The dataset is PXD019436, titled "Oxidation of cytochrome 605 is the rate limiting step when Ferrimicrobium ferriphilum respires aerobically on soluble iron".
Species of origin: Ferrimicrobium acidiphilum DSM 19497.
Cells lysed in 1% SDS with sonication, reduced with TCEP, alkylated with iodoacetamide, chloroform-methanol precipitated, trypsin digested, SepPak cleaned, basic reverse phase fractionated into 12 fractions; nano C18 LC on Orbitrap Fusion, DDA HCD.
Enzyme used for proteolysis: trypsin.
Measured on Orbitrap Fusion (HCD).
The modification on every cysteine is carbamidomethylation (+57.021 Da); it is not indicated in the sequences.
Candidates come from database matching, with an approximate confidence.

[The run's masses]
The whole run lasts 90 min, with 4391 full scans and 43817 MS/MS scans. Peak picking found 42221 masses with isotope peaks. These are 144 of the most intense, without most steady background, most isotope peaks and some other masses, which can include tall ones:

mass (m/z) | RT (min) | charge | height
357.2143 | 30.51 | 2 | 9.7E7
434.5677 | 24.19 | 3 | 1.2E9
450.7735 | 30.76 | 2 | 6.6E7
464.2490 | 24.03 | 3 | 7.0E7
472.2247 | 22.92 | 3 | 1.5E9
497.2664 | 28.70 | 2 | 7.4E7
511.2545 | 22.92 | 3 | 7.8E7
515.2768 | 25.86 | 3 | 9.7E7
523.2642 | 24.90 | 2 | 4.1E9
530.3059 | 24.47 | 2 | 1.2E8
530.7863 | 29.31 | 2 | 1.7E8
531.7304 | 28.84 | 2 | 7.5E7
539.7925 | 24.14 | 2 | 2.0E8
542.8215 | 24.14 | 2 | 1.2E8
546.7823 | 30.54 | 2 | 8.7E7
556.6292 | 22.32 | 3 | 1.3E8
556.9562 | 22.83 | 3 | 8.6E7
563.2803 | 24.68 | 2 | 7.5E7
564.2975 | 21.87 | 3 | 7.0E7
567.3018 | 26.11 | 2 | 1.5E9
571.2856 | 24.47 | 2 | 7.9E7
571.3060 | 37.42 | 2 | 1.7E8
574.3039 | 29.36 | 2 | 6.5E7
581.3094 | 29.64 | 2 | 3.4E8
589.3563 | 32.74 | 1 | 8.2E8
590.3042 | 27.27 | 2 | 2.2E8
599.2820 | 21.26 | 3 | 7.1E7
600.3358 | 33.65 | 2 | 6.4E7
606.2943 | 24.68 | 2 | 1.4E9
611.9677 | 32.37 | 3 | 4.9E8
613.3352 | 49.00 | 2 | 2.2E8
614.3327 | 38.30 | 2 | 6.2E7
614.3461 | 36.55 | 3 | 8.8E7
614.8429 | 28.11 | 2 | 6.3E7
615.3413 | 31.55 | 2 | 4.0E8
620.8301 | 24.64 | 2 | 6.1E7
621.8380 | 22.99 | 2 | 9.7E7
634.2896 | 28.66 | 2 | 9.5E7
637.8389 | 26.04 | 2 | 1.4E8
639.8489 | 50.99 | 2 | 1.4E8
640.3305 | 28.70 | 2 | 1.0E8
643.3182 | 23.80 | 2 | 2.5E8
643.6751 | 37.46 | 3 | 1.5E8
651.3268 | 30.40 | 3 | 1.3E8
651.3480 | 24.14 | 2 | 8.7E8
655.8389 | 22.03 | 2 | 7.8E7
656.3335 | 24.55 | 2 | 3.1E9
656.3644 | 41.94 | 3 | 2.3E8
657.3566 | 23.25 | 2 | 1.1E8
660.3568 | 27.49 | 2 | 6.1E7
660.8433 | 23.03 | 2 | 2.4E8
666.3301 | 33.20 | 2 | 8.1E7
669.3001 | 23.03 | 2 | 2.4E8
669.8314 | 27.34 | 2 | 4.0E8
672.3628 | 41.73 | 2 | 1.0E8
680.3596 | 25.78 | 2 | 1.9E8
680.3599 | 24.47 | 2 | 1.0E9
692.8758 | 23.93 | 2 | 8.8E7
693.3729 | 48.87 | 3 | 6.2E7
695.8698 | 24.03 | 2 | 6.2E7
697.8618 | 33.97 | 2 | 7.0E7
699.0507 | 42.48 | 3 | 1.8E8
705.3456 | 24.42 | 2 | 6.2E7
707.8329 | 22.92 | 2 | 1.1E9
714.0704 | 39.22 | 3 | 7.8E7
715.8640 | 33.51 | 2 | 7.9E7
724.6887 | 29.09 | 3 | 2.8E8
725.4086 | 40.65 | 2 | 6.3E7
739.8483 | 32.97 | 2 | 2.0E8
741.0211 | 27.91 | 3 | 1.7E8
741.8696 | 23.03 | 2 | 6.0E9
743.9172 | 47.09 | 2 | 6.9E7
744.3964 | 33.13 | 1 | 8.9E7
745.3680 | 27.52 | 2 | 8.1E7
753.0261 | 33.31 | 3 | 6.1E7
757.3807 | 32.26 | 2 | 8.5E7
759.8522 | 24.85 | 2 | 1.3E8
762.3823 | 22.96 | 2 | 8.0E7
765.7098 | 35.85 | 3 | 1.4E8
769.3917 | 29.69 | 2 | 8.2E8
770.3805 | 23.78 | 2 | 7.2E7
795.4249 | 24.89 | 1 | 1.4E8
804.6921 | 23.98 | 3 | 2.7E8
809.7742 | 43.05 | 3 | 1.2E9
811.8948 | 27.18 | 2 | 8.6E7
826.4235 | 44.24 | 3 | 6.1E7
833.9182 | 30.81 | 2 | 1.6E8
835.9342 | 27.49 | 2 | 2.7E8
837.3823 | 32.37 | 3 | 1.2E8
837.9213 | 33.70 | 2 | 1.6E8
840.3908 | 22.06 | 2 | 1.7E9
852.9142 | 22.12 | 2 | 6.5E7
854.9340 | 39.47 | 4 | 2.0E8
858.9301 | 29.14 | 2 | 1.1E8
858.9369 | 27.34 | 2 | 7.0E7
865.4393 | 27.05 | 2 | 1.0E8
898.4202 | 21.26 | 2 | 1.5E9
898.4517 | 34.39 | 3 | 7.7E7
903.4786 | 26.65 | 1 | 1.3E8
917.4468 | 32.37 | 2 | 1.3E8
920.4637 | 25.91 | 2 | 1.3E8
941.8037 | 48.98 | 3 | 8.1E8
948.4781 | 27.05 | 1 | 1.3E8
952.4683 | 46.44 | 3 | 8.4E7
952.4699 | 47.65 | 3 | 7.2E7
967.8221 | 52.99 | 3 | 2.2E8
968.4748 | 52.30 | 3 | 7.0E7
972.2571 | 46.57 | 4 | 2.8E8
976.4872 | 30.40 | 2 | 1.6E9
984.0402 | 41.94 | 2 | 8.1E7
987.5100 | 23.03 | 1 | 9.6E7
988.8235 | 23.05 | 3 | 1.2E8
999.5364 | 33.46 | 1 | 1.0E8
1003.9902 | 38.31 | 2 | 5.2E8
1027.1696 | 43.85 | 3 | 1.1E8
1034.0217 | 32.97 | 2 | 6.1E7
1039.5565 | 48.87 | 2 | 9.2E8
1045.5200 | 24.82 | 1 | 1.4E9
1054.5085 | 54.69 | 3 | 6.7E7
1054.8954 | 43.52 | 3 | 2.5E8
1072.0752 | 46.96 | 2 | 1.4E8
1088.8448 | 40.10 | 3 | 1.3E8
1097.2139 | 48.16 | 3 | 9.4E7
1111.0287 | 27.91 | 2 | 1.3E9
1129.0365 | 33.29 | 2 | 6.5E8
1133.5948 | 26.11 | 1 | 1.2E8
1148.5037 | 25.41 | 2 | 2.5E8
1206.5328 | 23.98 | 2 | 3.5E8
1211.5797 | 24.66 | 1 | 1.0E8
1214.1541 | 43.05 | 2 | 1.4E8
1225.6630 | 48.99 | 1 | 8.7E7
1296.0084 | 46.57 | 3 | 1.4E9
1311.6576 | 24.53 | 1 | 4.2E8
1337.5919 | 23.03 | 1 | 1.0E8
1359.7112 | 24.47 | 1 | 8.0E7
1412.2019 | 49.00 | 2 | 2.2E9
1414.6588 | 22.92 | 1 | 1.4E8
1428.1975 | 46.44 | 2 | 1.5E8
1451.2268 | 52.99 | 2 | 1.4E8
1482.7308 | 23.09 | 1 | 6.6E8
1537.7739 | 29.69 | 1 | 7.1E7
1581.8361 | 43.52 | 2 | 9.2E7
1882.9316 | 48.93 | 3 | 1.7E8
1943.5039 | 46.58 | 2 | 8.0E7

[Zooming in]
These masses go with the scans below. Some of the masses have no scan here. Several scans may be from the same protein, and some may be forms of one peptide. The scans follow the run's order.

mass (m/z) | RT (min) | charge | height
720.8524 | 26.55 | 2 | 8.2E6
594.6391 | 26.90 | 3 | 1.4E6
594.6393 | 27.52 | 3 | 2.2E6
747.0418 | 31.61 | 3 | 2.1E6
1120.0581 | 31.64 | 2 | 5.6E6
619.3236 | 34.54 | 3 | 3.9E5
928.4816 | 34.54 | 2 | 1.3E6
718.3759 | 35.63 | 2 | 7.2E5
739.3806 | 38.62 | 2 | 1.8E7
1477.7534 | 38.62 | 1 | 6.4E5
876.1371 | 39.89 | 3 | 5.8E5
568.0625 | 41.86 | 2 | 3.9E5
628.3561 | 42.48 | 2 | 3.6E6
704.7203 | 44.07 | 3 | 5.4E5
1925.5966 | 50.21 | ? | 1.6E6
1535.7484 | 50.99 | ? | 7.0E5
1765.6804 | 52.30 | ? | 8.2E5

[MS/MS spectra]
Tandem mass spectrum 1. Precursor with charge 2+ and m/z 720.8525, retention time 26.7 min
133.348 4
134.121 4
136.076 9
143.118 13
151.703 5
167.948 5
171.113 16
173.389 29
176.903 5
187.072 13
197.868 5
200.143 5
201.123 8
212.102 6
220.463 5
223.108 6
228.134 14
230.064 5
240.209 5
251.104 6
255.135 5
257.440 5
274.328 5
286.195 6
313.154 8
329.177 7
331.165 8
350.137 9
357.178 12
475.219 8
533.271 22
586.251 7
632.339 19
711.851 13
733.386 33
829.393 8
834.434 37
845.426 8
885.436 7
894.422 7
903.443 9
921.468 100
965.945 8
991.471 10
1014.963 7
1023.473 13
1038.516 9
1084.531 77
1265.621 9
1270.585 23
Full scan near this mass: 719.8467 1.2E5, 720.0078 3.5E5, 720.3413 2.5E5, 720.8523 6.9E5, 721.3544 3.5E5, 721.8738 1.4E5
Sequences that fit:
* GLGEYSTTVTEAGR (0.99)
Peaks accounted for: immonium Y 136.08; a2+ 143.12; b2+ 171.11; int. GE 187.07; int. TV 201.12; int. YS-CO 223.11; b3+ 228.13; int. YS 251.10; int. GEY 350.14; b4+ 357.18; y5+ 533.27; y6+ 632.34; precursor-H2O++ 711.85; y7+ 733.39; y8+ 834.43; y9+ 921.47; b10-H2O+ 991.47; y10+ 1084.53; y12+ 1270.59

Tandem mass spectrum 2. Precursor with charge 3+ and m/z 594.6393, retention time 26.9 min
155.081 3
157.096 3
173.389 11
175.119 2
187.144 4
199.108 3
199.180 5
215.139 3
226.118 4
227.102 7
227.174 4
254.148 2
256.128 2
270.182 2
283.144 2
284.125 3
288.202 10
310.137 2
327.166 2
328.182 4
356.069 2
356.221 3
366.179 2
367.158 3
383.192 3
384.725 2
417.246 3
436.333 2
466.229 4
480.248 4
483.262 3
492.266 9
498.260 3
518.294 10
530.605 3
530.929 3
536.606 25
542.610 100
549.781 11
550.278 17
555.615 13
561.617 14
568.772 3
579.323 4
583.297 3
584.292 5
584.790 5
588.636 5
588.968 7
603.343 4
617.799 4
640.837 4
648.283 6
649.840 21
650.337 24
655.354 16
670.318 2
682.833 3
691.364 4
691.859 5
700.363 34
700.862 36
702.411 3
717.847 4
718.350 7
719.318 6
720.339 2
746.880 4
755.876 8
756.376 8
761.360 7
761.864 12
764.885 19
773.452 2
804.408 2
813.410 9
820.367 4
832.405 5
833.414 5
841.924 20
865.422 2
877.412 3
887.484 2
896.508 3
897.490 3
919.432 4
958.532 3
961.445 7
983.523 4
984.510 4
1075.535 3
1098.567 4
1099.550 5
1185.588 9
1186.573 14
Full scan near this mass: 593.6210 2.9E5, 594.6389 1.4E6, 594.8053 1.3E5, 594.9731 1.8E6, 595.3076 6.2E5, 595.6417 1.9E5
Sequences that fit:
* VGPQ(deam)TISN(deam)SQLHTELR (0.80)
* VGPQ(deam)TISNSQ(deam)LHTELR (0.15)
Fragments explained for the leading candidate: b2+ 157.10; y1+ 175.12; b3+ 254.15; int. GPQ(deam) 284.13; y2+ 288.20; y5++ 328.18; b4+ 383.19; y6++ 384.73; y3+ 417.25; b5-H2O+ 466.23; y8-H2O++ 483.26; y8++ 492.27; y4+ 518.29; y14+++ 542.61; y9++ 549.78; y15+++ 561.62; b6-H2O+ 579.32; y10-H2O++ 584.29; y10-NH3++ 584.79; precursor-H2O+++ 588.64; precursor-NH3+++ 588.97; y11-H2O++ 640.84; y11++ 649.84; y11++ M+1 650.34; y5+ 655.35; y12-H2O++ 691.36; y12-NH3++ 691.86; y12++ 700.36; y12++ M+1 700.86; y13-H2O++ 755.88; y13-NH3++ 756.38; y13++ 764.89; b15++ 804.41; y14++ 813.41; y15-NH3++ 833.41; y15++ 841.92; y7+ 896.51; y8+ 983.52; y9+ 1098.57; y10+ 1185.59

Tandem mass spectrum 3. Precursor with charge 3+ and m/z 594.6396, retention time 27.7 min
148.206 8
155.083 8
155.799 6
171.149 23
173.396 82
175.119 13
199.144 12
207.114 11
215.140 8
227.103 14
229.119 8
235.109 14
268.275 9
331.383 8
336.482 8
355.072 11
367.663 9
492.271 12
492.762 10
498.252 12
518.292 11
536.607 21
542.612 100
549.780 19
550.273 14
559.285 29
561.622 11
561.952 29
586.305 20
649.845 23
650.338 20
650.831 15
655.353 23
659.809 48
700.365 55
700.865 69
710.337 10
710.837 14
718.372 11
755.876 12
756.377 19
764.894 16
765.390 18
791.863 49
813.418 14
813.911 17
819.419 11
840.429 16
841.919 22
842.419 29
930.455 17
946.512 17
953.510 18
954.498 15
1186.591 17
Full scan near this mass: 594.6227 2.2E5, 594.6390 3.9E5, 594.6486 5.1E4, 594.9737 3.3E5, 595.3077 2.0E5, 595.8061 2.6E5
Sequences that fit:
* VGPQTISN(deam)SQ(deam)LHTELR (0.55)
* VGPQ(deam)TISNSQ(deam)LHTELR (0.25)
* VGPQ(deam)TISN(deam)SQLHTELR (0.15)
Fragments explained for the leading candidate: y1+ 175.12; y8++ 492.76; y4+ 518.29; y14+++ 542.61; y9++ 550.27; y15+++ 561.62; y11++ 650.34; y5+ 655.35; y12++ 700.87; y13-H2O++ 755.88; y13-NH3++ 756.38; y13++ 764.89; y13++ M+1 765.39; y14++ 813.42; y15++ 841.92; y15++ M+1 842.42; y10+ 1186.59

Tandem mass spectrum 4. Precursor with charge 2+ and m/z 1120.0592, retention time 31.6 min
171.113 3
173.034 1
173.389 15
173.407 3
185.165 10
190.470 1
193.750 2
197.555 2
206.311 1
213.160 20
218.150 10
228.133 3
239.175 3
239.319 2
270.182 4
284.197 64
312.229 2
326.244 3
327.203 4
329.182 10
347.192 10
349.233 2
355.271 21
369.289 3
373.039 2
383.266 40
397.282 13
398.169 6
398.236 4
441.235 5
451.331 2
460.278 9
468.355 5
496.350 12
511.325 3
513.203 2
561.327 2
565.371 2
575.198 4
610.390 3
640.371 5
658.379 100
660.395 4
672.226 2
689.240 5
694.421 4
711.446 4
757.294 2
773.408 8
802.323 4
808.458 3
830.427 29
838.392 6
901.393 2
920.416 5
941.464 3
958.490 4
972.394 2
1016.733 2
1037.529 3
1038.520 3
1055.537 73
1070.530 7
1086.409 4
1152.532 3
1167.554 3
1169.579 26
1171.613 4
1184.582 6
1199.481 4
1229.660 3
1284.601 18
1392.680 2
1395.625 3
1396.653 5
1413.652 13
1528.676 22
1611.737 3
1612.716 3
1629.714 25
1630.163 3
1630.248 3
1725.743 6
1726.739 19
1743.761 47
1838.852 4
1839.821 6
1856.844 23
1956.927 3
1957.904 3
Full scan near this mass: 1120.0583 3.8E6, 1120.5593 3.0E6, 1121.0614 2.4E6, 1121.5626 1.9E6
Sequences that fit:
* VLAVINTDEDNPQGDPTLEAK (0.99)
Peaks accounted for: int. AV 171.11; a2+ 185.17; b2+ 213.16; y2+ 218.15; int. IN 228.13; b3+ 284.20; int. VIN 327.20; y3-H2O+ 329.18; y3+ 347.19; a4+ 355.27; b4+ 383.27; int. LAVI 397.28; int. PQGD 398.17; int. PTLE 441.24; y4+ 460.28; a5+ 468.36; b5+ 496.35; y5+ 561.33; b6+ 610.39; y6-H2O+ 640.37; y6+ 658.38; b7-NH3+ 694.42; b7+ 711.45; y7+ 773.41; b8-H2O+ 808.46; y8+ 830.43; y17-NH3++ 920.42; y9-NH3+ 941.46; y9+ 958.49; y10-H2O+ 1037.53; y10-NH3+ 1038.52; y10+ 1055.54; b10+ 1070.53; b11-NH3+ 1167.55; y11+ 1169.58; b11+ 1184.58; y12+ 1284.60; b13-NH3+ 1392.68; y13-H2O+ 1395.63; y13+ 1413.65; y14+ 1528.68; y15-NH3+ 1612.72; y15+ 1629.71; y16-H2O+ 1725.74; y16-NH3+ 1726.74; y16+ 1743.76; y17-H2O+ 1838.85; y17-NH3+ 1839.82; y17+ 1856.84

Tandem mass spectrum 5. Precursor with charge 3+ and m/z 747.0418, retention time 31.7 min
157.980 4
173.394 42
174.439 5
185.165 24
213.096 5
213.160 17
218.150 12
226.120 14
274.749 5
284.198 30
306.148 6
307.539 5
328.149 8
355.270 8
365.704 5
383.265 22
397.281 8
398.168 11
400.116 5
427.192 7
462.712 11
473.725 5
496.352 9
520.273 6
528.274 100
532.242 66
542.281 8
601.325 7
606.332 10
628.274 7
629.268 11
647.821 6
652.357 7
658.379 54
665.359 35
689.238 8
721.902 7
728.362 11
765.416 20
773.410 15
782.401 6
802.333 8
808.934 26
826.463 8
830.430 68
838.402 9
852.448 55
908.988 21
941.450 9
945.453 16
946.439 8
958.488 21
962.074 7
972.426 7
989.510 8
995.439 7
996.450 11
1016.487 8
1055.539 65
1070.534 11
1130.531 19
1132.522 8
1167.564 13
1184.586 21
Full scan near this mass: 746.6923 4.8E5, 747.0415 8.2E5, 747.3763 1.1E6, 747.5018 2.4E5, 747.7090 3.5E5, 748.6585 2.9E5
The same neutral mass as scan 4, at another charge and at about the same time. Shared peaks include that scan's b10+, b11+, y2+, y6+, y7+, y8+, y9+ and y10+.
Sequences that fit:
* VLAVINTDEDNPQGDPTLEAK (0.99)
Peaks accounted for: a2+ 185.17; b2+ 213.16; y2+ 218.15; int. PQ 226.12; b3+ 284.20; a4+ 355.27; b4+ 383.27; int. LAVI 397.28; int. PQGD 398.17; b5+ 496.35; y10++ 528.27; y6+ 658.38; y7+ 773.41; b8+ 826.46; y8+ 830.43; y9-NH3+ 941.45; y9+ 958.49; y10+ 1055.54; b10+ 1070.53; b11-NH3+ 1167.56; b11+ 1184.59

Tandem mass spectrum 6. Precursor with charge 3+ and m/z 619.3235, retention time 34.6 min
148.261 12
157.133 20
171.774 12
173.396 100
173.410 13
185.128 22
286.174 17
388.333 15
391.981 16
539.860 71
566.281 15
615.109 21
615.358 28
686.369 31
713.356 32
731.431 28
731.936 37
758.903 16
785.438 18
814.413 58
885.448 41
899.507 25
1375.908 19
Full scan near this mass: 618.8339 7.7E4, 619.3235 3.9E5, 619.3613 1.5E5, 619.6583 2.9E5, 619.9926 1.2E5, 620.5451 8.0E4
Sequences that fit:
* ALTVQSVGSQATFNAFSK (0.90)
Peaks accounted for: a2+ 157.13; b2+ 185.13; b3+ 286.17; y6+ 713.36; y7+ 814.41; y8+ 885.45

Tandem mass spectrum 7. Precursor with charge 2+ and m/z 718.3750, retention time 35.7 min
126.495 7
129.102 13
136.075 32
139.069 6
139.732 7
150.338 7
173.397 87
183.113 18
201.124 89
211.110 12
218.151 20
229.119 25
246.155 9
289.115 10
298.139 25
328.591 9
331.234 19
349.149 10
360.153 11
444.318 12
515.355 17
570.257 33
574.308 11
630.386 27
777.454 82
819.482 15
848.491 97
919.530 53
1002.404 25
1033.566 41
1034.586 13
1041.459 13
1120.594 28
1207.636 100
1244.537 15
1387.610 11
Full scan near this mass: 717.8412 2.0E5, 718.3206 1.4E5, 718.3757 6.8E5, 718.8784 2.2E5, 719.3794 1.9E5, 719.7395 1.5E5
Sequences that fit:
* EVSSNAAFDALLAK (0.99)
Peaks accounted for: y1-H2O+ 129.10; a2+ 201.12; b2-H2O+ 211.11; y2+ 218.15; b2+ 229.12; int. SSN 289.12; b3-H2O+ 298.14; y3+ 331.23; int. SSNA 360.15; y4+ 444.32; y5+ 515.36; b6-H2O+ 570.26; y6+ 630.39; y7+ 777.45; y8+ 848.49; y9+ 919.53; y10+ 1033.57; y11+ 1120.59; y12+ 1207.64

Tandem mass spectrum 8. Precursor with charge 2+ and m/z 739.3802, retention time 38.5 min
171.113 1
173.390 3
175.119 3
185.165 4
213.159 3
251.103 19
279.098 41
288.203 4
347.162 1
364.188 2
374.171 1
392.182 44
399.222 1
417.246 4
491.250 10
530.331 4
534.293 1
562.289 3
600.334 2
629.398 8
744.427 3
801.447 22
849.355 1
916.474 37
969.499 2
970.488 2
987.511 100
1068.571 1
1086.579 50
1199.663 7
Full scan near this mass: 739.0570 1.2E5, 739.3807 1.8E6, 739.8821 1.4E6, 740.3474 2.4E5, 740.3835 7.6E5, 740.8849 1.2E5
Sequences that fit:
* DYLVADGDVLEIR (0.99)
Peaks accounted for: int. VA 171.11; y1+ 175.12; int. LV-CO 185.17; int. LV 213.16; a2+ 251.10; b2+ 279.10; y2+ 288.20; a3+ 364.19; b3-H2O+ 374.17; b3+ 392.18; int. LVAD 399.22; y3+ 417.25; b4+ 491.25; y4+ 530.33; a5+ 534.29; b5+ 562.29; y11++ 600.33; y5+ 629.40; y6+ 744.43; y7+ 801.45; b8+ 849.36; y8+ 916.47; y9-H2O+ 969.50; y9-NH3+ 970.49; y9+ 987.51; y10-H2O+ 1068.57; y10+ 1086.58; y11+ 1199.66

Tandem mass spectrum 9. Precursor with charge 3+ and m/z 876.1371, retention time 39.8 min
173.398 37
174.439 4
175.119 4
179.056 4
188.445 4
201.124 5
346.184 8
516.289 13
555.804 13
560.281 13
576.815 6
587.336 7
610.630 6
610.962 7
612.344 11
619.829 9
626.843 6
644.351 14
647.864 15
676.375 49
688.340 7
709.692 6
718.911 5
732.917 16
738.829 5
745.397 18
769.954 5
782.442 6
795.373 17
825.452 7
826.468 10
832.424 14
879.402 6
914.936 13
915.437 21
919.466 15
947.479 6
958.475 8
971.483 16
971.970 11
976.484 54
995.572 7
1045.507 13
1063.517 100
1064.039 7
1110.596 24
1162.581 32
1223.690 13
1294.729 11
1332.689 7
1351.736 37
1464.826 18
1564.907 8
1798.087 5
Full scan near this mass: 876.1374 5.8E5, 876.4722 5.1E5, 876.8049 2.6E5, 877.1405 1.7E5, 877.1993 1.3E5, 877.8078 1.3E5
Sequences that fit:
* LVYAHIQVADIAGLVSGSSTGAGLGNR (0.99)
Peaks accounted for: y1+ 175.12; y3+ 346.18; y5+ 516.29; b10++ 555.80; b11++ 612.34; y7+ 644.35; b12++ 647.86; b13++ 676.38; b14++ 732.92; y8+ 745.40; b15++ 782.44; y9+ 832.42; y10+ 919.47; y11-H2O+ 958.48; y11+ 976.48; b9+ 995.57; y12-H2O+ 1045.51; y12+ 1063.52; b10+ 1110.60; y13+ 1162.58; b11+ 1223.69; b12+ 1294.73; y15+ 1332.69; b13+ 1351.74; b14+ 1464.83

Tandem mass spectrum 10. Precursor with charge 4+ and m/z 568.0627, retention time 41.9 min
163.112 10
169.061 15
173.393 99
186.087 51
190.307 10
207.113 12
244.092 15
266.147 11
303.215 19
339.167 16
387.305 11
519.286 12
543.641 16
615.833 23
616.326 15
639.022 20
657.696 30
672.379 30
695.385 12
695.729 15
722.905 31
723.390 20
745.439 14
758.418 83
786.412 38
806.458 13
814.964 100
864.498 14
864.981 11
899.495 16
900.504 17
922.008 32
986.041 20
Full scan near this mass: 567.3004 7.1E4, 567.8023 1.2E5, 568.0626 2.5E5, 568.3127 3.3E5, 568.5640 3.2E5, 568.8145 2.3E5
Sequences that fit:
* ANLGADVLATLHNSFLLTN(deam)KR (0.95)
Peaks accounted for: b2-NH3+ 169.06; b2+ 186.09; int. GAD 244.09; y2+ 303.22; b4-NH3+ 339.17; y4+ 519.29; y14+++ 543.64; y10++ 615.83; y18+++ 657.70; y11++ 672.38; y19+++ 695.39; y12++ 722.91; y13++ 758.42; y14-NH3++ 806.46; y14++ 814.96; y15++ 864.50; y16++ 922.01; y18++ 986.04

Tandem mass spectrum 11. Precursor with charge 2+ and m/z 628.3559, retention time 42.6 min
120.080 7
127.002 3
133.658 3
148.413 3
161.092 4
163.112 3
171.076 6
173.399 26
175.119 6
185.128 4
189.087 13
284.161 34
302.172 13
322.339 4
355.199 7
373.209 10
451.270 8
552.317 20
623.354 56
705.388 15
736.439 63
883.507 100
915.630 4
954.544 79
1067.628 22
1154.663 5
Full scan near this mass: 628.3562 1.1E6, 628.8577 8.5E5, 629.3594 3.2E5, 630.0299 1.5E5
Sequences that fit:
* TSLAFLATYLR (0.99)
Peaks accounted for: immonium F 120.08; a2+ 161.09; b2-H2O+ 171.08; y1+ 175.12; int. LA 185.13; b2+ 189.09; b3-H2O+ 284.16; b3+ 302.17; b4-H2O+ 355.20; b4+ 373.21; y3+ 451.27; y4+ 552.32; y5+ 623.35; y6+ 736.44; y7+ 883.51; y8+ 954.54; y9+ 1067.63; y10+ 1154.66

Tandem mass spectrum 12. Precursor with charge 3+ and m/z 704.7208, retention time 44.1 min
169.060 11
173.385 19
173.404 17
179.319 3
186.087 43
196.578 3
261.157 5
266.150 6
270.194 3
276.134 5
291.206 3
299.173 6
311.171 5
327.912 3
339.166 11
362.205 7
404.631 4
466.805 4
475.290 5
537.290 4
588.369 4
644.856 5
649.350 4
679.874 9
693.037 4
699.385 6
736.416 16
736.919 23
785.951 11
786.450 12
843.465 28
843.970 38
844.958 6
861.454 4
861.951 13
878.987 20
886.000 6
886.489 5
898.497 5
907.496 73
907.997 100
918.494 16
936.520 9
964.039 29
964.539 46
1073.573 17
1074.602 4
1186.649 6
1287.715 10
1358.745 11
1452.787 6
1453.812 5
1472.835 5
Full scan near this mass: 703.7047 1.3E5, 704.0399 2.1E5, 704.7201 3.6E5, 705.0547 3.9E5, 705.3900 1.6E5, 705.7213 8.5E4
Relative to scan 10, this peptide measures about 157.08 Da lighter. Recurring here: that scan's b2+. Moved by the same mass, divided by the ion's charge: scan 10's y4+ to 362.21 (y3+ here), y10++ to 537.29 (y9++ here), y13++ to 679.87 (y12++ here), y14++ to 736.42 (y13++ here), y15++ to 785.95 (y14++ here).
Sequences that fit:
* ANLGADVLATLHNSFLLTNK (0.99)
Peaks accounted for: b2-NH3+ 169.06; b2+ 186.09; y2+ 261.16; b3+ 299.17; b4-NH3+ 339.17; y3+ 362.21; y4+ 475.29; y9++ 537.29; y5+ 588.37; y12++ 679.87; y13++ 736.42; y13++ M+1 736.92; y14++ 785.95; y14++ M+1 786.45; y15++ 843.47; y15++ M+1 843.97; y16++ 878.99; y17-H2O++ 898.50; y17++ 907.50; y17++ M+1 908.00; y8-H2O+ 918.49; y8+ 936.52; y18++ 964.04; y18++ M+1 964.54; y9+ 1073.57; y10+ 1186.65; y11+ 1287.72; y12+ 1358.75; y13-H2O+ 1453.81

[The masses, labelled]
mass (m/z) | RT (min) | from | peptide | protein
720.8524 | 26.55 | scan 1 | GLGEYSTTVTEAGR | Alpha/beta hydrolase family protein (A0A0D8FS68)
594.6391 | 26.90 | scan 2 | VGPQ(deam)TISN(deam)SQLHTELR (site uncertain) | prsA
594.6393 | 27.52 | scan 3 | VGPQTISN(deam)SQ(deam)LHTELR (site uncertain) | prsA
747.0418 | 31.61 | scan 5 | VLAVINTDEDNPQGDPTLEAK | ychF
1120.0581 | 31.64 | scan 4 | VLAVINTDEDNPQGDPTLEAK | ychF
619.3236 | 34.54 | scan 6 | ALTVQSVGSQATFNAFSK | prsA
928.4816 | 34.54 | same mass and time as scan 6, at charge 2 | ALTVQSVGSQATFNAFSK | prsA
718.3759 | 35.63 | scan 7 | EVSSNAAFDALLAK | prsA
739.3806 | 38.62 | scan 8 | DYLVADGDVLEIR | ychF
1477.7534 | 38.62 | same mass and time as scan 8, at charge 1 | DYLVADGDVLEIR | ychF
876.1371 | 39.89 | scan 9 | LVYAHIQVADIAGLVSGSSTGAGLGNR | ychF
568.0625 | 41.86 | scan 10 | ANLGADVLATLHNSFLLTN(deam)KR | ychF
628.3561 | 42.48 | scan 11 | TSLAFLATYLR | Alpha/beta hydrolase family protein (A0A0D8FS68)
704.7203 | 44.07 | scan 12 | ANLGADVLATLHNSFLLTNK | ychF
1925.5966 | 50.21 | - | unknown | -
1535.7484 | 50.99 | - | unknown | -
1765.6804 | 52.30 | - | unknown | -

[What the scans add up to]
- Scans 1 and 11: 2 peptides of Alpha/beta hydrolase family protein (FEAC_21100, A0A0D8FS68). These scans cover residues 71-84 and 331-341 of its 367 residues.
- Scans 2, 3, 6 and 7: 3 peptides of Foldase protein PrsA (prsA, A0A0D8FUV8). These scans cover residues 29-58 and 110-127 of its 339 residues.
- Scans 4, 5, 8, 9, 10 and 12: 5 peptides of Ribosome-binding ATPase YchF (ychF, A0A0D8FXZ4). These scans cover residues 62-88, 176-217 and 343-355 of its 358 residues.